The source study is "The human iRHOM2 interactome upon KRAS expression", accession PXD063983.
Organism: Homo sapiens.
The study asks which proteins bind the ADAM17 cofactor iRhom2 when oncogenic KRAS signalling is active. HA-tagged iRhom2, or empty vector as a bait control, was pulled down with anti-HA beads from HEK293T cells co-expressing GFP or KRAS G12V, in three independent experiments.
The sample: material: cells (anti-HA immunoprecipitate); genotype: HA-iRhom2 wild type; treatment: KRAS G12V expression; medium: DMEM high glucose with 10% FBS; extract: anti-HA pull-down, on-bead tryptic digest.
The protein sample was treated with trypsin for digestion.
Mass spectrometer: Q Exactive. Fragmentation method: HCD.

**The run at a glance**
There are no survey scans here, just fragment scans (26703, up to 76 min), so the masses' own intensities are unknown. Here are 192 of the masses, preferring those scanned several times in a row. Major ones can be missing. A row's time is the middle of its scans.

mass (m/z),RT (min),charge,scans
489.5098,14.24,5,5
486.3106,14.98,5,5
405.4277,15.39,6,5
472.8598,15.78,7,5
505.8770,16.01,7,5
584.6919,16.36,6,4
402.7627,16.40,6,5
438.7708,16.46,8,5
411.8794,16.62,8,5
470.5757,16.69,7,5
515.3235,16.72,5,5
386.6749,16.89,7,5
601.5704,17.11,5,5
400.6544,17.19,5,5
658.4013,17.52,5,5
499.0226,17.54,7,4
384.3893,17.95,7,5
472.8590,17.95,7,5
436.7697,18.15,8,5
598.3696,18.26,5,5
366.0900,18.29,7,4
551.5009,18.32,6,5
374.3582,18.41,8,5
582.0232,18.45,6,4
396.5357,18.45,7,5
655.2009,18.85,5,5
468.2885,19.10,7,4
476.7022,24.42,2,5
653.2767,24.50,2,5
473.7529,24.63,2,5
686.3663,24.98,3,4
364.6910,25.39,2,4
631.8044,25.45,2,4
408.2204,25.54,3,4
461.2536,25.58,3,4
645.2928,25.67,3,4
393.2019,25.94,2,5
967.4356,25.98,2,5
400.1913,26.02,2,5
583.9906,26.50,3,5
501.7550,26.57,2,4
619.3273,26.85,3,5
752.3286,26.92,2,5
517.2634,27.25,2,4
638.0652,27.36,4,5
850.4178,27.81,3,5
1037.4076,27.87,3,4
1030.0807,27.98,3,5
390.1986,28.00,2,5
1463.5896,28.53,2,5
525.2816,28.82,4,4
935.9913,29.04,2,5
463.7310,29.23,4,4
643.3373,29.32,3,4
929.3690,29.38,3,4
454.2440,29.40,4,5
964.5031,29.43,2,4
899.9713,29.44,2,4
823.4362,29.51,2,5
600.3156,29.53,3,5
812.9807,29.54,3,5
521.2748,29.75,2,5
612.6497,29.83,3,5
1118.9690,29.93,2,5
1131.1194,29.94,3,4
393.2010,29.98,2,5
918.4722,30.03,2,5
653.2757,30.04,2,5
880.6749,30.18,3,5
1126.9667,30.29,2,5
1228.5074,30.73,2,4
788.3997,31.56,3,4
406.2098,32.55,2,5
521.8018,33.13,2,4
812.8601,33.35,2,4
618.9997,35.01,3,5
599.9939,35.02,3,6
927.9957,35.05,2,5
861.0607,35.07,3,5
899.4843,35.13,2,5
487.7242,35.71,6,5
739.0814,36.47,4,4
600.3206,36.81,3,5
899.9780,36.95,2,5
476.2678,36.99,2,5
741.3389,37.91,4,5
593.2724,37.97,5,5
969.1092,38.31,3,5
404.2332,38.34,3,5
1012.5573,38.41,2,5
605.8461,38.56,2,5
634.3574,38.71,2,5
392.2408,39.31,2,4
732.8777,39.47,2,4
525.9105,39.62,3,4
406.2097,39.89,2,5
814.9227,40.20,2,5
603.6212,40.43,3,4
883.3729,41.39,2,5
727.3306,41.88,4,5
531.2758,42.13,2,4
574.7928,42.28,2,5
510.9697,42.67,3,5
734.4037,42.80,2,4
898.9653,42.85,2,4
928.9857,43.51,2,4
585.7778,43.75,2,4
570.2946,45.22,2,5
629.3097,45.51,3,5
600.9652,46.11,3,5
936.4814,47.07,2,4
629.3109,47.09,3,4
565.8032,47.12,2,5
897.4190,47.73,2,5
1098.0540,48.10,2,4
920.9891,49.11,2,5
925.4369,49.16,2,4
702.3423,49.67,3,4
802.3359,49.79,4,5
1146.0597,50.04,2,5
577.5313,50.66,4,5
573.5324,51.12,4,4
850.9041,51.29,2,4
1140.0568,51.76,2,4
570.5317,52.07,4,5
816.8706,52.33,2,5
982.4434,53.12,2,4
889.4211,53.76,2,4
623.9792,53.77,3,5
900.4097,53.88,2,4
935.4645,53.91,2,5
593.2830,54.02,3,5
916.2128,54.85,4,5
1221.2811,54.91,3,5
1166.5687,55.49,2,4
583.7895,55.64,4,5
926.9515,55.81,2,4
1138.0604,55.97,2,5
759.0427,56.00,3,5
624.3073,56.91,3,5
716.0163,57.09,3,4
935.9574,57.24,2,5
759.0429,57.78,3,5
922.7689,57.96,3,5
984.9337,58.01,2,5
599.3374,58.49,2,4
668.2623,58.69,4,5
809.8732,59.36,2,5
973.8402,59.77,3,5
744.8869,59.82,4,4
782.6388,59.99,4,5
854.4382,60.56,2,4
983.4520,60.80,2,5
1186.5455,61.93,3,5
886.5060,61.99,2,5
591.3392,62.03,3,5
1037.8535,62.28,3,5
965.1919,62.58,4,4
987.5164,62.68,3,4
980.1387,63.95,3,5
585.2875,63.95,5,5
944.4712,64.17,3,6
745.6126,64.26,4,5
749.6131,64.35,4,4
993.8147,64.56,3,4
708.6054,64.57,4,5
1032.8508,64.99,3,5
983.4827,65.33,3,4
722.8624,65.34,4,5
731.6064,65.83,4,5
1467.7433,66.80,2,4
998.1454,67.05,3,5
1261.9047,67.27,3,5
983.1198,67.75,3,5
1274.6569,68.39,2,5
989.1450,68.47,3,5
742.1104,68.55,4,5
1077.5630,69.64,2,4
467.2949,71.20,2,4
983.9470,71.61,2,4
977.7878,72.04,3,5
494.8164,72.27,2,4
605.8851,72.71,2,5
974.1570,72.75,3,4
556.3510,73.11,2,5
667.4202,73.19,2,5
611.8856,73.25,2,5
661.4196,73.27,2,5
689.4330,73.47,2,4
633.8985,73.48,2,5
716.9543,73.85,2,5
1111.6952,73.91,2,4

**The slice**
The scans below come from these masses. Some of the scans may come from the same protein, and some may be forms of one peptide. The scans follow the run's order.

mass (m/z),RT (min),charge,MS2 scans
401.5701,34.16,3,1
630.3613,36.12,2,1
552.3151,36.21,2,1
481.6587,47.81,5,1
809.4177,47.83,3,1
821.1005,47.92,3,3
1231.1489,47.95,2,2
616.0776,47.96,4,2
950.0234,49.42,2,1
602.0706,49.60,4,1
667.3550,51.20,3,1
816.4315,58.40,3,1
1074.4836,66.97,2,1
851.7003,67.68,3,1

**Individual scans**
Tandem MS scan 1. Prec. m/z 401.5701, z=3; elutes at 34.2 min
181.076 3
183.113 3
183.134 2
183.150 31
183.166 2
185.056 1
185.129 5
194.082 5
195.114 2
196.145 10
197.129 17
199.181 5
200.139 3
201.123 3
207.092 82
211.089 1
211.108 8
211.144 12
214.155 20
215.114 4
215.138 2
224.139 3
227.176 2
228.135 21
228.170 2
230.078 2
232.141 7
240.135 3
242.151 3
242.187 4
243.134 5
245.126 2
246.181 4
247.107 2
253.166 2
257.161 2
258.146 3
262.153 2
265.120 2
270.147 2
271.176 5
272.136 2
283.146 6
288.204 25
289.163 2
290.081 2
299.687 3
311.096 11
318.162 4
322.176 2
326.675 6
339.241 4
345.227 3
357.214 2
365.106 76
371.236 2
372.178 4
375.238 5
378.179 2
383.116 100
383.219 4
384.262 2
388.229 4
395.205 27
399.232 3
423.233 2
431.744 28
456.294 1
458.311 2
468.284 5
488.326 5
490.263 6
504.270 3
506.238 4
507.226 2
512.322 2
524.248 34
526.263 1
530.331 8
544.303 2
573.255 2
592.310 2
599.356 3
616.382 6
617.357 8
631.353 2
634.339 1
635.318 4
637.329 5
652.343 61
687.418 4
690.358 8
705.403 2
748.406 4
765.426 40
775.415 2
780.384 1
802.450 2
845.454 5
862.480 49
Interpretation: VQIPLKEYGR (confident)
Source protein: Inactive rhomboid protein 2 (RHBDF2, Q6PJF5)
Labelled peaks: a2 = 200.139; b2-NH3 = 211.108; y2-NH3 = 215.114; b2 = 228.135; y2 = 232.141; y5-NH3++ = 318.162; y5++ = 326.675; int PLK = 339.241; y3-NH3 = 378.179; y6++ = 383.219; y3 = 395.205; y7-NH3++ = 423.233; y7++ = 431.744; int PLKE = 468.284; y4-H2O = 506.238; y4 = 524.248; y5-NH3 = 635.318; y5 = 652.343; y6-NH3 = 748.406; y6 = 765.426; y7-NH3 = 845.454; y7 = 862.480

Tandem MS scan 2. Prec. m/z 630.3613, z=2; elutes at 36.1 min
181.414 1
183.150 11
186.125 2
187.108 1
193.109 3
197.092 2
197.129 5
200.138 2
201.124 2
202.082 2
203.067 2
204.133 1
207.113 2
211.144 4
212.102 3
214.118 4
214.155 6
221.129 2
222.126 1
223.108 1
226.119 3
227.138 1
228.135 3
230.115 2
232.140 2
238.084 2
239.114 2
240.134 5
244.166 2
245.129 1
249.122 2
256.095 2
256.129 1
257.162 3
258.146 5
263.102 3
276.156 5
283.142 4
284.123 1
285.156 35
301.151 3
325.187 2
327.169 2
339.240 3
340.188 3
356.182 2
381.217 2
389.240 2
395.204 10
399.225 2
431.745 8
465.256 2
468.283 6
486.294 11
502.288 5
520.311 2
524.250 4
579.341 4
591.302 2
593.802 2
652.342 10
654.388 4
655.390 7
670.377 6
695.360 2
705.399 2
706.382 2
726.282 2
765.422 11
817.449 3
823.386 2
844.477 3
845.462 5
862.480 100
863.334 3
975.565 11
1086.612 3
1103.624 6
Against scan 1, the neutral mass is about 57.02 Da heavier. The peaks in common include scan 1's y2, y3, y4, y5, y6, y7 and y7++. Moved by the same mass: scan 1's b2 to 285.156 (b3 here).
Interpretation: GVQIPLKEYGR (confident)
Source protein: Inactive rhomboid protein 2 (RHBDF2, Q6PJF5)
Labelled peaks: int IP-CO = 183.150; int VQ-CO = 200.138; int IP = 211.144; int VQ = 228.135; y2 = 232.140; int KE-H2O = 240.134; a3 = 257.162; int KE = 258.146; b3 = 285.156; int PLK = 339.240; b4-NH3 = 381.217; y3 = 395.204; y7++ = 431.745; int PLKE = 468.283; y4 = 524.250; y5 = 652.342; y6 = 765.422; y7-H2O = 844.477; y7-NH3 = 845.462; y7 = 862.480; y8 = 975.565; y9-NH3 = 1086.612; y9 = 1103.624

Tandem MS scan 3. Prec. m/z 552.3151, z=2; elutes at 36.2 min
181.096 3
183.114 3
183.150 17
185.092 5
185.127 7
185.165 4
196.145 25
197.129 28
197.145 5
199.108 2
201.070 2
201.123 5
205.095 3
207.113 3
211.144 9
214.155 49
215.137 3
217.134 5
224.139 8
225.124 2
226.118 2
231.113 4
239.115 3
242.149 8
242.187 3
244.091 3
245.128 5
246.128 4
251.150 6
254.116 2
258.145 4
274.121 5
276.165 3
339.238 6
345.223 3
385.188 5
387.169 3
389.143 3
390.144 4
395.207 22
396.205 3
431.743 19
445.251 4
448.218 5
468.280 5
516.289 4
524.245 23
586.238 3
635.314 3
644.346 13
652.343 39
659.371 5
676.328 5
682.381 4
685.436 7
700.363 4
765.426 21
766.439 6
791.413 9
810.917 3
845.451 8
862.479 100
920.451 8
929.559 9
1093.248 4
Compared with scan 1, this peptide measures about 99.07 Da lighter. Shared peaks include scan 1's y3, y4, y5, y6, y7 and y7++.
Interpretation: QIPLKEYGR (confident)
Source protein: Inactive rhomboid protein 2 (RHBDF2, Q6PJF5)
Labelled peaks: int IP-CO = 183.150; int IP = 211.144; a2 = 214.155; b2-H2O = 224.139; b2-NH3 = 225.124; b2 = 242.149; int LK = 242.187; y4-NH3++ = 254.116; int KE = 258.145; int PLK = 339.238; y3 = 395.207; y7++ = 431.743; int PLKE = 468.280; y4 = 524.245; y5-NH3 = 635.314; y5 = 652.343; y6 = 765.426; y7-NH3 = 845.451; y7 = 862.479

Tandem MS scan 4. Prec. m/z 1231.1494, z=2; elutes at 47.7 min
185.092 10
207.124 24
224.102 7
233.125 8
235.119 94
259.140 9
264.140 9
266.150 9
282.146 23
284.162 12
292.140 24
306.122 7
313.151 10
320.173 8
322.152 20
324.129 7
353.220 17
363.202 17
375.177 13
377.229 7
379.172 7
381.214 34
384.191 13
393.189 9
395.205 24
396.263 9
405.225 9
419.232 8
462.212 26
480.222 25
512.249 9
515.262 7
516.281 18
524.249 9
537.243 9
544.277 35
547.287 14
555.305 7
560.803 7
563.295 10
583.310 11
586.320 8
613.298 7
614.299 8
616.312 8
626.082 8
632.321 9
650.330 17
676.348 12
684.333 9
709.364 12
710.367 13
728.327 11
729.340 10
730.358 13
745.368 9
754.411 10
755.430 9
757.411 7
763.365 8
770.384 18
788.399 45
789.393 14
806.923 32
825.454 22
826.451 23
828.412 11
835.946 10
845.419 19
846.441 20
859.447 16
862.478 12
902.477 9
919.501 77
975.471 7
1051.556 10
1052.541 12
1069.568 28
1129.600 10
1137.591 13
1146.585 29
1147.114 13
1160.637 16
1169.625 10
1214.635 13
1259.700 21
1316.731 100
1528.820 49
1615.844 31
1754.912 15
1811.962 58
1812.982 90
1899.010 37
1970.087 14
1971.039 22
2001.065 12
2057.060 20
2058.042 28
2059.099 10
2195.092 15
Interpretation: GIPHSASPVSPDGVQIPLK[+57.0215]EYGR (fairly confident)
Source protein: Inactive rhomboid protein 2 (RHBDF2, Q6PJF5)
Labelled peaks: int SPV-H2O = 266.150; int SPV = 284.162; int PHS = 322.152; a4 = 377.229; int PVSP = 381.214; int PHSA = 393.189; y3 = 395.205; int PLK[+57.0215] = 396.263; b4 = 405.225; int PHSAS = 480.222; y4 = 524.249; b6 = 563.295; b7-H2O = 632.321; b7 = 650.330; y5 = 709.364; b9 = 846.441; y7-NH3 = 902.477; y7 = 919.501; y21-NH3++ = 1137.591; y9 = 1160.637; y10 = 1259.700; y11 = 1316.731; y13 = 1528.820; y14 = 1615.844; y16 = 1811.962; y17 = 1899.010; y19 = 2057.060

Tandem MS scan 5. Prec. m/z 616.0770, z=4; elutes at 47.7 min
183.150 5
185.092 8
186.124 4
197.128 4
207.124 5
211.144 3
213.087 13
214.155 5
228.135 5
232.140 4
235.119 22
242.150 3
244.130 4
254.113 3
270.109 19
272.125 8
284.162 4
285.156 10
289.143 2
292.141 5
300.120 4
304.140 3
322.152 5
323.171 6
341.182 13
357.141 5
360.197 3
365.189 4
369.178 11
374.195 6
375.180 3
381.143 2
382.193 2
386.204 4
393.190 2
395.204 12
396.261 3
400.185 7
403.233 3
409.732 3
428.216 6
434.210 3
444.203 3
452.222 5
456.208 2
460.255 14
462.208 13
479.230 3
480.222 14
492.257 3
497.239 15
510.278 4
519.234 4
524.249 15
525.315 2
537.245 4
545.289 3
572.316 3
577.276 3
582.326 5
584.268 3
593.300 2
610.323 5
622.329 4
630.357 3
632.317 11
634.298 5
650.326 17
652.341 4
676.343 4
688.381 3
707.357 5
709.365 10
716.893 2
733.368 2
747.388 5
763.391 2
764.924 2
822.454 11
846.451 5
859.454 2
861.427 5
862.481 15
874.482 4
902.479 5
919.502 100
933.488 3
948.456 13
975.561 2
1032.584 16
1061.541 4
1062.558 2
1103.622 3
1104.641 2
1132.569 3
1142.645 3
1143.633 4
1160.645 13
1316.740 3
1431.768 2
The same neutral mass as scan 4, at another charge and at about the same time. Shared peaks include that scan's b7, b9, y3, y4, y5, y7, y9 and y11.
Interpretation: GIPHSASPVSPDGVQIPLK[+57.0215]EYGR (leaning)
Source protein: Inactive rhomboid protein 2 (RHBDF2, Q6PJF5), if the peptide is right
Labelled peaks: int IP-CO = 183.150; int SP = 185.092; int PV = 197.128; int PH-CO = 207.124; int IP = 211.144; int PD = 213.087; int QI-CO = 214.155; int VQ = 228.135; y2 = 232.140; int PH = 235.119; int QI = 242.150; y4-NH3++ = 254.113; int PDG = 270.109; int DGV = 272.125; int SPV = 284.162; int GVQ = 285.156; int SPD = 300.120; int PHS-H2O = 304.140; int PHS = 322.152; int SPDG = 357.141; b8-H2O++ = 365.189; int PDGV = 369.178; b8++ = 374.195; int PHSA = 393.190; y3 = 395.204; int PLK[+57.0215] = 396.261; int DGVQ = 400.185; y7++ = 460.255; int PHSAS = 480.222; b5 = 492.257; int PDGVQ = 497.239; y13+++ = 510.278; y4 = 524.249; b6-H2O = 545.289; y15+++ = 572.316; int PHSASP = 577.276; int PDGVQI = 610.323; y10++ = 630.357; b7-H2O = 632.317; b7 = 650.326; y5 = 709.365; b8 = 747.388; b16-NH3++ = 763.391; y13++ = 764.924; y6 = 822.454; b9 = 846.451; y7-NH3 = 902.479; y7 = 919.502; b10 = 933.488; y8 = 1032.584; y9-H2O = 1142.645; y9-NH3 = 1143.633; y9 = 1160.645; y11 = 1316.740; y12 = 1431.768

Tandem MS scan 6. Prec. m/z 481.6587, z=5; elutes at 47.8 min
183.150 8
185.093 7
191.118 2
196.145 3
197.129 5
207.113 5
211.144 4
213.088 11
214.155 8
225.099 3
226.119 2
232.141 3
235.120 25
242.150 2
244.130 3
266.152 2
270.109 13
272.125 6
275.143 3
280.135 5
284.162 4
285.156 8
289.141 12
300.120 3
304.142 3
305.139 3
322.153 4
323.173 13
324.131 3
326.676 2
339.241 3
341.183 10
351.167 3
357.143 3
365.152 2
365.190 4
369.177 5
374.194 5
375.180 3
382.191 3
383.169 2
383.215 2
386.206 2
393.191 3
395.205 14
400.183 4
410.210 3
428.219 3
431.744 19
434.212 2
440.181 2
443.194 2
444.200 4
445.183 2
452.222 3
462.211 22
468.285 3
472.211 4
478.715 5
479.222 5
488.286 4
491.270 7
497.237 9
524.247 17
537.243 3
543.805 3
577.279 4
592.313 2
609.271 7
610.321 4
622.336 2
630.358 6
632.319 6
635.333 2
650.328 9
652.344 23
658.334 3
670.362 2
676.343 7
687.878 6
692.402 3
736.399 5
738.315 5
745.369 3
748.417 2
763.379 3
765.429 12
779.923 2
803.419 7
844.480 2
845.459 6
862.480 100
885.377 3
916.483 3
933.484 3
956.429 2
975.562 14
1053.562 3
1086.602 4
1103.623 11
Compared with scan 4, this peptide measures about 57.03 Da lighter. Shared peaks include that scan's b7, y3 and y4. Moved by the same mass: scan 4's y5 to 652.344, y7 to 862.480, y9 to 1103.623.
Interpretation: GIPHSASPVSPDGVQIPLKEYGR (confident)
Source protein: Inactive rhomboid protein 2 (RHBDF2, Q6PJF5)
Labelled peaks: int IP-CO = 183.150; int SP = 185.093; int PV = 197.129; int IP = 211.144; int PD = 213.088; int QI-CO = 214.155; int HS = 225.099; y2 = 232.141; int PH = 235.120; int QI = 242.150; int SPV-H2O = 266.152; int PDG = 270.109; int DGV = 272.125; int SPV = 284.162; int GVQ = 285.156; int SPD = 300.120; int PHS-H2O = 304.142; int PHS = 322.153; y5++ = 326.676; int PLK = 339.241; int SPDG = 357.143; b8-H2O++ = 365.190; int PDGV = 369.177; b8++ = 374.194; int HSAS = 383.169; y6++ = 383.215; int PHSA = 393.191; y3 = 395.205; int DGVQ = 400.183; y7++ = 431.744; int PLKE = 468.285; y8++ = 488.286; y13+++ = 491.270; int PDGVQ = 497.237; y4 = 524.247; y9-NH3++ = 543.805; int PHSASP = 577.279; int PDGVQI = 610.321; a7 = 622.336; y11++ = 630.358; b7-H2O = 632.319; b7 = 650.328; y5 = 652.344; y12++ = 687.878; y13++ = 736.399; y6 = 765.429; y14++ = 779.923; y7-NH3 = 845.459; y7 = 862.480; b10 = 933.484; y8 = 975.562; y9-NH3 = 1086.602; y9 = 1103.623

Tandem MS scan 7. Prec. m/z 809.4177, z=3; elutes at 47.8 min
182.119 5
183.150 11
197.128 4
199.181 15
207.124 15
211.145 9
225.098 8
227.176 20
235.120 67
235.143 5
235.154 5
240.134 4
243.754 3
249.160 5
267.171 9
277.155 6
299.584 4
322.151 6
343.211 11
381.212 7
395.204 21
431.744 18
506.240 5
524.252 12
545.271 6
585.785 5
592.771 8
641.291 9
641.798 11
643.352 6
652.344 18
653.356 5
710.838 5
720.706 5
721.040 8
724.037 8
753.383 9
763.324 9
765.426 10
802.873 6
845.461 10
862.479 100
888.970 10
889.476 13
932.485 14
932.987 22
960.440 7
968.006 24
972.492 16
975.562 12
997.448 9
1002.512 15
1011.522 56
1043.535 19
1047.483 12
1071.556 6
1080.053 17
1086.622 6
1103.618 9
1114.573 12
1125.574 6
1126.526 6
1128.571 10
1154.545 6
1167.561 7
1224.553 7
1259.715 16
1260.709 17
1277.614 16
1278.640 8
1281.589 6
Compared with scan 6, the neutral mass is about 21.97 Da heavier. The peaks in common include that scan's y3, y4, y5, y6, y7, y7++, y8 and y9.
Interpretation: GIPHSASPVSPDGVQIPLKEYGR plus a sodium ion in place of a proton (+21.982 Da), site not determined (fairly confident)
Source protein: Inactive rhomboid protein 2 (RHBDF2, Q6PJF5)
Labelled peaks: int IP-CO = 183.150; int PV = 197.128; int PH-CO = 207.124; int IP = 211.145; int HS = 225.098; int PH = 235.120; int PHS = 322.151; int PVSP = 381.212; y3 = 395.204; y7++ = 431.744; y4-H2O = 506.240; y4 = 524.252; y5 = 652.344; y6 = 765.426; y7-NH3 = 845.461; y7 = 862.479; y16++ = 888.970; y16++ M+1 = 889.476; y17++ = 932.485; y17++ M+1 = 932.987; y18++ = 968.006; y8 = 975.562; y19-H2O++ = 1002.512; y19++ = 1011.522; y20++ = 1080.053; y9 = 1103.618; y21++ = 1128.571; b12 = 1167.561; b13 = 1224.553; y11 = 1259.715; y11 M+1 = 1260.709

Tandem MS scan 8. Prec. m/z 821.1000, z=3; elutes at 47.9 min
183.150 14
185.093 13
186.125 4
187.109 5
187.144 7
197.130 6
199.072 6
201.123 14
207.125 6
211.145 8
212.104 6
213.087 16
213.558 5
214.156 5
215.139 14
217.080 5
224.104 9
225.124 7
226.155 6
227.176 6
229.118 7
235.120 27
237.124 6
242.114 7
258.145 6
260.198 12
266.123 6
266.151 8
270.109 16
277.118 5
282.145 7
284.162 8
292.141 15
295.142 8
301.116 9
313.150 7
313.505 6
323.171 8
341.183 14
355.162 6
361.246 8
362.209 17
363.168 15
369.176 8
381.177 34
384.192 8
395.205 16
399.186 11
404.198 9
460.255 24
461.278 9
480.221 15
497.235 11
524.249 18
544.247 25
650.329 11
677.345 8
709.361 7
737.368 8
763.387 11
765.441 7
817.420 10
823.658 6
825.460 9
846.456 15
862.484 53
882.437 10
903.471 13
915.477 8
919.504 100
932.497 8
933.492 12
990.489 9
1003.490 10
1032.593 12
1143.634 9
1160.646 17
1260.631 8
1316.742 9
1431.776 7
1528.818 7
The same neutral mass as scan 4, in a different charge state and at about the same time. The peaks in common include that scan's b9, y3, y4, y5, y7, y9, y11 and y13.
Interpretation: GIPHSASPVSPDGVQIPLK[+57.0215]EYGR (leaning)
Source protein: Inactive rhomboid protein 2 (RHBDF2, Q6PJF5), if the peptide is right
Labelled peaks: int SPV-H2O = 266.151; int PDG = 270.109; int SPV = 284.162; int PDGV = 369.176; y3 = 395.205; int VSPD = 399.186; y7++ = 460.255; int PHSAS = 480.221; int PDGVQ = 497.235; y4 = 524.249; b7 = 650.329; y5 = 709.361; b16-NH3++ = 763.387; b9 = 846.456; b10-H2O = 915.477; y7 = 919.504; b10 = 933.492; y8 = 1032.593; y9-NH3 = 1143.634; y9 = 1160.646; y11 = 1316.742; y12 = 1431.776; y13 = 1528.818

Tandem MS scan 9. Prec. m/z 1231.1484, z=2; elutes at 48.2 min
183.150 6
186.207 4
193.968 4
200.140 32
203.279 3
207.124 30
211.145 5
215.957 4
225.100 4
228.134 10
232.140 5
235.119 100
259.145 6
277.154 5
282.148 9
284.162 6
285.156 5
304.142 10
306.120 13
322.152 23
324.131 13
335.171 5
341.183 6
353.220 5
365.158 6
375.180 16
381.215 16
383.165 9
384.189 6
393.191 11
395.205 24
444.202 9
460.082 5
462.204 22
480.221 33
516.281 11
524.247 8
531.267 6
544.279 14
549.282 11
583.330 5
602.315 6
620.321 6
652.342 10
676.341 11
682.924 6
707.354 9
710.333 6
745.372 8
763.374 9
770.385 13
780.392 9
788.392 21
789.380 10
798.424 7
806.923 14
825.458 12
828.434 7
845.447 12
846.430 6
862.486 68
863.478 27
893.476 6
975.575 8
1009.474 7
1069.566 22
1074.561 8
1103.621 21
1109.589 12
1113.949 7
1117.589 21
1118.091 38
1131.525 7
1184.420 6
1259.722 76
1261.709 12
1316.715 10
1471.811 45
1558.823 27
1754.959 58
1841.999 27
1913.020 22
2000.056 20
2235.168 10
Compared with scan 6, this peptide measures about 57.03 Da heavier. Shared peaks include scan 6's y2, y3, y4, y5, y7, y8 and y9. Moved by the same mass: scan 6's b7 to 707.354.
Interpretation: [+57.0215]-GIPHSASPVSPDGVQIPLKEYGR (leaning)
Source protein: Inactive rhomboid protein 2 (RHBDF2, Q6PJF5), if the peptide is right
Labelled peaks: int IP-CO = 183.150; a2 = 200.140; int PH-CO = 207.124; int IP = 211.145; int HS = 225.100; b2 = 228.134; y2 = 232.140; int PH = 235.119; int SPV = 284.162; int GVQ = 285.156; int PHS-H2O = 304.142; int PHS = 322.152; int PVSP = 381.215; int PHSA = 393.191; y3 = 395.205; int PHSAS = 480.221; y4 = 524.247; b5-H2O = 531.267; b11++ = 544.279; b5 = 549.282; b6-H2O = 602.315; b6 = 620.321; y5 = 652.342; b7 = 707.354; y7-NH3 = 845.447; y7 = 862.486; y8 = 975.575; b11-H2O = 1069.566; y9 = 1103.621; y21++ = 1117.589; y21++ M+1 = 1118.091; y11 = 1259.722; y13 = 1471.811; y14 = 1558.823; y16 = 1754.959; y17 = 1841.999; y18 = 1913.020; y19 = 2000.056

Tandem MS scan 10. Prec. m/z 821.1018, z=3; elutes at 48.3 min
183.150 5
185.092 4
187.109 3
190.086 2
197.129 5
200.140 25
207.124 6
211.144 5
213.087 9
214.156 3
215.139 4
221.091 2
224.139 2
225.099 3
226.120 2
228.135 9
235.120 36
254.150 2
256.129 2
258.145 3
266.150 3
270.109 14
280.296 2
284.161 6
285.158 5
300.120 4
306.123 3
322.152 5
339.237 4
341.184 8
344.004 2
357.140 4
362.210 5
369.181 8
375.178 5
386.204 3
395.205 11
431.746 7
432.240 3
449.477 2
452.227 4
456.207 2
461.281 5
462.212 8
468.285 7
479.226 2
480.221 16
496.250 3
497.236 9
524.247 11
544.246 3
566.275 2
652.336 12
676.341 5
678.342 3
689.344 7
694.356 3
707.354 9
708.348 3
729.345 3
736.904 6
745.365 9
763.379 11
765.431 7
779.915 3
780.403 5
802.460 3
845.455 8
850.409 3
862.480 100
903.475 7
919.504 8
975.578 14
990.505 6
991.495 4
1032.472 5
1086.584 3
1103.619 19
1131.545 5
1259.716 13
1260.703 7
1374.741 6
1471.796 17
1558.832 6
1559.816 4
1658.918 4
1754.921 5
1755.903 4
Relative to scan 6, this peptide measures about 57.03 Da heavier. The peaks in common include that scan's y4, y5, y6, y7, y7++, y8, y9 and y14++. Shifted by that mass: scan 6's b7 to 707.354, b10 to 990.505.
Interpretation: [+57.0215]-GIPHSASPVSPDGVQIPLKEYGR (leaning)
Source protein: Inactive rhomboid protein 2 (RHBDF2, Q6PJF5), if the peptide is right
Labelled peaks: int IP-CO = 183.150; int SP = 185.092; int VS = 187.109; int PV = 197.129; a2 = 200.140; int PH-CO = 207.124; int IP = 211.144; int PD = 213.087; int YG = 221.091; int HS = 225.099; b2 = 228.135; int PH = 235.120; int ASP = 256.129; int KE = 258.145; int SPV-H2O = 266.150; int PDG = 270.109; int SPV = 284.161; int GVQ = 285.158; int SPD = 300.120; int PHS = 322.152; int PLK = 339.237; int SPDG = 357.140; int PDGV = 369.181; y3 = 395.205; y7++ = 431.746; int PLKE = 468.285; int PHSAS = 480.221; int PDGVQ = 497.236; y4 = 524.247; y5 = 652.336; b7-H2O = 689.344; b7 = 707.354; y6 = 765.431; y14++ = 779.915; y7-NH3 = 845.455; y7 = 862.480; b9 = 903.475; y8 = 975.578; b10 = 990.505; y9-NH3 = 1086.584; y9 = 1103.619; y11 = 1259.716; y12 = 1374.741; y13 = 1471.796; y14 = 1558.832; y16 = 1754.921

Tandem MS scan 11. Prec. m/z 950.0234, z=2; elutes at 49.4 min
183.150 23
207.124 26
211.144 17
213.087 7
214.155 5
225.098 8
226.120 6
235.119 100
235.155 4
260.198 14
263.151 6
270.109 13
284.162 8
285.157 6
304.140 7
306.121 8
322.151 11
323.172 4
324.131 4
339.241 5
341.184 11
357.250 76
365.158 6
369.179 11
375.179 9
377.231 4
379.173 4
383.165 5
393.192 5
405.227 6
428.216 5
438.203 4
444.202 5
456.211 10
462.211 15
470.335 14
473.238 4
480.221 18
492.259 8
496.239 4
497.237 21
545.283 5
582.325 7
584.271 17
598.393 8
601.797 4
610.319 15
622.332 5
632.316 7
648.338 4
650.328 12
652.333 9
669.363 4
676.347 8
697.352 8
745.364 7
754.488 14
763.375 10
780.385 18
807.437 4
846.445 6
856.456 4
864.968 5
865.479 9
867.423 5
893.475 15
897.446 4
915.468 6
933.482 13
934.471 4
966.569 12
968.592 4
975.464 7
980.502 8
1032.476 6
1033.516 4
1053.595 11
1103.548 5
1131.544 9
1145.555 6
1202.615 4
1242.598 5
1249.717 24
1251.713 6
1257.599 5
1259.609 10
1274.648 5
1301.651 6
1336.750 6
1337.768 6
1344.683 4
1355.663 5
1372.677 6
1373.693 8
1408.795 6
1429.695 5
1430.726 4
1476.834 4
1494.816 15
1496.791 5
Relative to scan 6, the neutral mass is about 505.22 Da lighter. The peaks in common include that scan's b7 and b10. Moved by the same mass: scan 6's y6 to 260.198 (y2 here), y7 to 357.250 (y3 here), y8 to 470.335 (y4 here), y9 to 598.393 (y5 here).
Interpretation: GIPHSASPVSPDGVQIPLK (confident)
Source protein: Inactive rhomboid protein 2 (RHBDF2, Q6PJF5)
Labelled peaks: y2 = 260.198; int PDG = 270.109; int SPV = 284.162; int GVQ = 285.157; int PHS-H2O = 304.140; int PHS = 322.151; y3-H2O = 339.241; y3 = 357.250; int PDGV = 369.179; a4 = 377.231; int HSAS = 383.165; int PHSA = 393.192; b4 = 405.227; y4 = 470.335; int PHSAS = 480.221; b5 = 492.259; int PVSPD = 496.239; int PDGVQ = 497.237; b6-H2O = 545.283; y5 = 598.393; b13++ = 601.797; int PDGVQI = 610.319; a7 = 622.332; b7-H2O = 632.316; b7 = 650.328; y7 = 754.488; y16-H2O++ = 807.437; b9 = 846.445; y17-NH3++ = 856.456; y17++ = 864.968; b10-H2O = 915.468; b10 = 933.482; y9 = 966.569; y10 = 1053.595; b12 = 1145.555; y12 = 1249.717; b14 = 1301.651; y13 = 1336.750; y15 = 1494.816

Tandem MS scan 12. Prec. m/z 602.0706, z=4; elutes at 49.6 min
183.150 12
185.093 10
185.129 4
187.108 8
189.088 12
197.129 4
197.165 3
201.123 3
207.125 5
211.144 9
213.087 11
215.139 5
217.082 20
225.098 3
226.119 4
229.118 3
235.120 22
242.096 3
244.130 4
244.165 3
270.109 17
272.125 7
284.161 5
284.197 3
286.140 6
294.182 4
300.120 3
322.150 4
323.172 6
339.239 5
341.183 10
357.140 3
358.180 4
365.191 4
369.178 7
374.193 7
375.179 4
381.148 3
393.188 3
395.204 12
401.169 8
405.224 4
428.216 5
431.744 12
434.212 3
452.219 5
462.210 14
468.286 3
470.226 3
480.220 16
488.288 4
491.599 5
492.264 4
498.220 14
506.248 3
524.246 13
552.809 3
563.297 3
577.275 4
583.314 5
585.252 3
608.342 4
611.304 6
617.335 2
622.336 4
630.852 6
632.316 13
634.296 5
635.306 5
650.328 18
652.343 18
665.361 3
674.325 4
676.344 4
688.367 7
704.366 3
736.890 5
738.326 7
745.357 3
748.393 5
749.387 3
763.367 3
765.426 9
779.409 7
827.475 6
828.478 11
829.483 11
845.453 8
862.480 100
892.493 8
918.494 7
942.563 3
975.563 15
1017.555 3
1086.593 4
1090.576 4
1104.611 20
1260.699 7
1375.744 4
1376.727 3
Compared with scan 6, the neutral mass is about 1.00 Da heavier. Shared peaks include scan 6's y3, y4, y5, y6, y7, y7++, y8 and y8++. Shifted by that mass, divided by the ion's charge: that scan's y9 to 1104.611, y11++ to 630.852, y12++ to 688.367, y13++ to 736.890, y13+++ to 491.599.
Interpretation: GIPHSASPVSPDGVQ[+0.9840]IPLKEYGR (confident)
Source protein: Inactive rhomboid protein 2 (RHBDF2, Q6PJF5)
Labelled peaks: int IP-CO = 183.150; int SP = 185.093; int VS = 187.108; int PV = 197.129; int VQ[+0.9840]-CO = 201.123; int PH-CO = 207.125; int IP = 211.144; int PD = 213.087; int HS = 225.098; int VQ[+0.9840] = 229.118; int PH = 235.120; int PDG = 270.109; int DGV = 272.125; int SPV = 284.161; int GVQ[+0.9840] = 286.140; int SPD = 300.120; int PHS = 322.150; int PLK = 339.239; int SPDG = 357.140; b8-H2O++ = 365.191; int PDGV = 369.178; b8++ = 374.193; int PHSA = 393.188; y3 = 395.204; int DGVQ[+0.9840] = 401.169; b4 = 405.224; y7++ = 431.744; int PLKE = 468.286; int PHSAS = 480.220; y8++ = 488.288; y13+++ = 491.599; b5 = 492.264; int PDGVQ[+0.9840] = 498.220; y4 = 524.246; y9++ = 552.809; b6 = 563.297; int PHSASP = 577.275; int PDGVQ[+0.9840]I = 611.304; y11-NH3++ = 622.336; y11++ = 630.852; b7-H2O = 632.316; b7 = 650.328; y5 = 652.343; y12++ = 688.367; y13++ = 736.890; y6-NH3 = 748.393; y6 = 765.426; y7-NH3 = 845.453; y7 = 862.480; y8 = 975.563; y9-H2O = 1086.593; y9 = 1104.611; y11 = 1260.699

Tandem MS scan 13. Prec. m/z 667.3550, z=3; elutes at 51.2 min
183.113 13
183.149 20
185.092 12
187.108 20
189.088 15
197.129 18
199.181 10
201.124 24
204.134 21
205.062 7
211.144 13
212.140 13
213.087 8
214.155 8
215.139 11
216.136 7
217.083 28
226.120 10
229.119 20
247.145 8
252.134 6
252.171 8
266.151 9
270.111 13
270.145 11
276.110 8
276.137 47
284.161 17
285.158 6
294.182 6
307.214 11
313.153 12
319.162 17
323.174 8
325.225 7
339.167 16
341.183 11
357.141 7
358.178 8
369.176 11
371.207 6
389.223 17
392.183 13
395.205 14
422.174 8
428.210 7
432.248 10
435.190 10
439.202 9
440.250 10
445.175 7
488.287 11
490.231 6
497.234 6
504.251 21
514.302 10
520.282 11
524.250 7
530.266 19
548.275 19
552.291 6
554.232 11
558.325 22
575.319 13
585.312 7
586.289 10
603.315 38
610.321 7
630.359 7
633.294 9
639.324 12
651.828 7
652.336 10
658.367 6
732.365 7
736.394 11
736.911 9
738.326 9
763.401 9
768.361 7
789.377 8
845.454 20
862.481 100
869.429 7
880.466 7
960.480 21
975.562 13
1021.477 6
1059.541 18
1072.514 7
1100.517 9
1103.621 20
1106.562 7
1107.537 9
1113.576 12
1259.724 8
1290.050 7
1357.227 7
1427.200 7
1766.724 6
Against scan 6, the neutral mass is about 404.21 Da lighter. The peaks in common include scan 6's y4, y5, y7, y8, y8++, y9, y11++ and y13++.
Interpretation: SASPVSPDGVQIPLKEYGR (fairly confident)
Source protein: Inactive rhomboid protein 2 (RHBDF2, Q6PJF5)
Labelled peaks: y3 = 395.205; y8++ = 488.287; y4 = 524.250; y11++ = 630.359; y5 = 652.336; y13++ = 736.394; y7-NH3 = 845.454; y7 = 862.481; y8 = 975.562; y9 = 1103.621; y11 = 1259.724

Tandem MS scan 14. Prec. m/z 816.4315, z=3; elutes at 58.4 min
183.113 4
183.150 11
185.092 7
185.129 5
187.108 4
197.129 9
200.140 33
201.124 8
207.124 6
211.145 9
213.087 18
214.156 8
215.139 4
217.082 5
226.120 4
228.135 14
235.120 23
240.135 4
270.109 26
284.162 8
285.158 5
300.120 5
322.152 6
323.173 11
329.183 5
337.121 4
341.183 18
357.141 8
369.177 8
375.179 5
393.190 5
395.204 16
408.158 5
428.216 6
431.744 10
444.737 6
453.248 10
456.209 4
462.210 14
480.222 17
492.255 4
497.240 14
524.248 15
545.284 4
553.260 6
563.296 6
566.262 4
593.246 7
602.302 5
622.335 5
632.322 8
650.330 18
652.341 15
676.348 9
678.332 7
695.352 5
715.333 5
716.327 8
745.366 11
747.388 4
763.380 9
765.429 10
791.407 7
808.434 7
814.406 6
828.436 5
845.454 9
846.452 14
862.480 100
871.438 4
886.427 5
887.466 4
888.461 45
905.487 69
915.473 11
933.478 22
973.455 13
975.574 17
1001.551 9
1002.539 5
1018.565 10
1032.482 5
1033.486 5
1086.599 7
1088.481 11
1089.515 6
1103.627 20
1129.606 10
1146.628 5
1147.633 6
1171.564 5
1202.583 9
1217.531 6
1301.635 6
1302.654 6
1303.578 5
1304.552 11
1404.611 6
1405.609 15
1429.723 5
Compared with scan 4, this peptide measures about 14.01 Da lighter. Recurring here: that scan's b6, b7, b9, y3 and y4. Moved by the same mass: that scan's y5 to 695.352, y7 to 905.487, y9 to 1146.628.
Interpretation: GIPHSASPVSPDGVQIPLK[+43.0058]EYGR (fairly confident)
Source protein: Inactive rhomboid protein 2 (RHBDF2, Q6PJF5)
Labelled peaks: int PDG = 270.109; int SPV = 284.162; int GVQ = 285.158; int SPD = 300.120; int PHS = 322.152; int SPDG = 357.141; int PDGV = 369.177; int PHSA = 393.190; y3 = 395.204; y7-NH3++ = 444.737; y7++ = 453.248; int PHSAS = 480.222; b5 = 492.255; int PDGVQ = 497.240; y4 = 524.248; b6-H2O = 545.284; int PVSPDG = 553.260; b6 = 563.296; a7 = 622.335; b7-H2O = 632.322; b7 = 650.330; y5-NH3 = 678.332; y5 = 695.352; b8 = 747.388; b16-NH3++ = 763.380; y6-NH3 = 791.407; y6 = 808.434; b9-H2O = 828.436; b9 = 846.452; y7-H2O = 887.466; y7-NH3 = 888.461; y7 = 905.487; b10-H2O = 915.473; b10 = 933.478; y8-NH3 = 1001.551; y8 = 1018.565; y9-NH3 = 1129.606; y9 = 1146.628; y9 M+1 = 1147.633; b13 = 1202.583; b14 = 1301.635; b15 = 1429.723

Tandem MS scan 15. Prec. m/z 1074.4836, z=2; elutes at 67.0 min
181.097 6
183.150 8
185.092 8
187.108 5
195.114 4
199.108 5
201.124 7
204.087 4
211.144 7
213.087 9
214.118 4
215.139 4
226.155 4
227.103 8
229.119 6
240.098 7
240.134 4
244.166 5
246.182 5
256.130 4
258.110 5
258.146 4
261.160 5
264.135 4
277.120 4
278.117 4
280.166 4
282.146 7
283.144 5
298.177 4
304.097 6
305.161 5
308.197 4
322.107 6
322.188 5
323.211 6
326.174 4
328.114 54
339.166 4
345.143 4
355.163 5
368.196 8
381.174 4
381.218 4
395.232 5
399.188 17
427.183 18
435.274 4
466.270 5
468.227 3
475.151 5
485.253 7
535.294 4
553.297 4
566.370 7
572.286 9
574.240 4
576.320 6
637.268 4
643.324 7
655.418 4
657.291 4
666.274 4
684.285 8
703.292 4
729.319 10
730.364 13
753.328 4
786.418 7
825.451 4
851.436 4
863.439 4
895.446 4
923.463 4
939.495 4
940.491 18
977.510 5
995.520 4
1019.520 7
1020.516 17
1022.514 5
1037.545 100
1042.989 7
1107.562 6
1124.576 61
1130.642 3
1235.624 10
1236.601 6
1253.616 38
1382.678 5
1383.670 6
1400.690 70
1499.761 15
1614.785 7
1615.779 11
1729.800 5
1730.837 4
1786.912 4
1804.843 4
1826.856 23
Interpretation: SSM[+15.9949]PDDVFESPPLSASYFR (confident)
Source protein: Inactive rhomboid protein 2 (RHBDF2, Q6PJF5)
Labelled peaks: int PL-CO = 183.150; int SP = 185.092; int PP = 195.114; int LS = 201.124; int PL = 211.144; int PD = 213.087; b3-CH4SO = 258.110; int SPP-H2O = 264.135; int FE = 277.120; int PLS-H2O = 280.166; int SPP = 282.146; int PLS = 298.177; b3-H2O = 304.097; y2-NH3 = 305.161; int PPL = 308.197; b3 = 322.107; y2 = 322.188; int PDD = 328.114; b4-CH4SO = 355.163; int SPPL = 395.232; int PDDV = 427.183; int PPLSA = 466.270; y3-NH3 = 468.227; int M[+15.9949]PDD = 475.151; y3 = 485.253; int PPLSAS = 553.297; y4 = 572.286; y5 = 643.324; b7-CH4SO = 684.285; int PDDVFE = 703.292; y6 = 730.364; y8-NH3 = 923.463; y8 = 940.491; y9-H2O = 1019.520; y9-NH3 = 1020.516; y9 = 1037.545; y10-NH3 = 1107.562; y10 = 1124.576; y11-H2O = 1235.624; y11-NH3 = 1236.601; y11 = 1253.616; y12-H2O = 1382.678; y12-NH3 = 1383.670; y12 = 1400.690; y13 = 1499.761; y14 = 1614.785; y14 M+1 = 1615.779; y15 = 1729.800; y16 = 1826.856

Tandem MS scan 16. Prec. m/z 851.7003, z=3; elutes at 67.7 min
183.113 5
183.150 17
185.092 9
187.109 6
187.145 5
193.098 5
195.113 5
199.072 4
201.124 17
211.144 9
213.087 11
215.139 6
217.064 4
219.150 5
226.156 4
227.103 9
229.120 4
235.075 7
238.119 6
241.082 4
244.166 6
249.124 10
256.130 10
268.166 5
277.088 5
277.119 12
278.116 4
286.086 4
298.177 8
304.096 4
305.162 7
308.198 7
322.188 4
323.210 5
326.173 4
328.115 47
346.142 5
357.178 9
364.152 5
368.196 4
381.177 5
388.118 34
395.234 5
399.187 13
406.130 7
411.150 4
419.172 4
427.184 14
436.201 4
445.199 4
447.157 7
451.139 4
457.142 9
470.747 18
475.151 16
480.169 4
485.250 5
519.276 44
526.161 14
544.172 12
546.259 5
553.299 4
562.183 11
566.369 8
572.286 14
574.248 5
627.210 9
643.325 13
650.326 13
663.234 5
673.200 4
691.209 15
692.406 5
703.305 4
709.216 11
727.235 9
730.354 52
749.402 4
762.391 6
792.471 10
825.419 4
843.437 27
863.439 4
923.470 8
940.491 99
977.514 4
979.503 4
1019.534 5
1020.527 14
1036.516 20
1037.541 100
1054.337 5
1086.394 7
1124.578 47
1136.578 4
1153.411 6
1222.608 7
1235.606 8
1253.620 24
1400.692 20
Against scan 15, this peptide measures about 405.13 Da heavier. Recurring here: that scan's y4, y5, y6, y8, y9, y10, y11 and y12. Moved by the same mass: that scan's b3 to 727.235 (b6 here).
Interpretation: EEM[+15.9949]SSM[+15.9949]PDDVFESPPLSASYFR (confident)
Source protein: Inactive rhomboid protein 2 (RHBDF2, Q6PJF5)
Labelled peaks: int LS-H2O = 183.113; int PL-CO = 183.150; int SP = 185.092; int PP = 195.113; int LS = 201.124; int PL = 211.144; int PD = 213.087; int M[+15.9949]S-H2O = 217.064; int M[+15.9949]S = 235.075; b2-H2O = 241.082; int FE-CO = 249.124; int EM[+15.9949] = 277.088; int FE = 277.119; int PLS = 298.177; y2-NH3 = 305.162; int PPL = 308.198; y2 = 322.188; int PDD = 328.115; int FES-H2O = 346.142; int FES = 364.152; b3-H2O = 388.118; b3 = 406.130; int PDDV = 427.184; int SM[+15.9949]PD = 447.157; y8++ = 470.747; b4-H2O = 475.151; y3 = 485.250; y9++ = 519.276; int PPLSAS = 553.299; b5-H2O = 562.183; y4 = 572.286; int PDDVF = 574.248; y5 = 643.325; b6-CH4SO = 663.234; b6-H2O = 709.216; b6 = 727.235; y6 = 730.354; y7-H2O = 825.419; y7 = 843.437; y8-NH3 = 923.470; y8 = 940.491; y9-H2O = 1019.534; y9-NH3 = 1020.527; y9 = 1037.541; b9 = 1054.337; y10 = 1124.578; b10 = 1153.411; y11-H2O = 1235.606; y11 = 1253.620; y12 = 1400.692

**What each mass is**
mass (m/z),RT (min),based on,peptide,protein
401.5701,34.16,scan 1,VQIPLKEYGR,RHBDF2
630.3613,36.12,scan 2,GVQIPLKEYGR,RHBDF2
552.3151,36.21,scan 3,QIPLKEYGR,RHBDF2
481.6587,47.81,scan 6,GIPHSASPVSPDGVQIPLKEYGR,RHBDF2
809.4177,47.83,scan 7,"GIPHSASPVSPDGVQIPLKEYGR plus a sodium ion in place of a proton (+21.982 Da), site not determined",RHBDF2
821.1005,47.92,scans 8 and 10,GIPHSASPVSPDGVQIPLK[+57.0215]EYGR (uncertain),"RHBDF2, if the peptide is right"
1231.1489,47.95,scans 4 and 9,GIPHSASPVSPDGVQIPLK[+57.0215]EYGR,RHBDF2
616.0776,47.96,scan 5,GIPHSASPVSPDGVQIPLK[+57.0215]EYGR (uncertain),"RHBDF2, if the peptide is right"
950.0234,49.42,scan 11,GIPHSASPVSPDGVQIPLK,RHBDF2
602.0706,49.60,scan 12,GIPHSASPVSPDGVQ[+0.9840]IPLKEYGR,RHBDF2
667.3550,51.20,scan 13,SASPVSPDGVQIPLKEYGR,RHBDF2
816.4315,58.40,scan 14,GIPHSASPVSPDGVQIPLK[+43.0058]EYGR,RHBDF2
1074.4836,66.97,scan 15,SSM[+15.9949]PDDVFESPPLSASYFR,RHBDF2
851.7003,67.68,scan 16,EEM[+15.9949]SSM[+15.9949]PDDVFESPPLSASYFR,RHBDF2

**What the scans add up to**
- Scans 1, 2, 3, 4, 6, 7, 11, 12, 13, 14, 15 and 16: 8 peptides of Inactive rhomboid protein 2 (RHBDF2, Q6PJF5). These scans cover residues 297-341 of its 856 residues. Scans 5, 8, 9 and 10 may belong here too.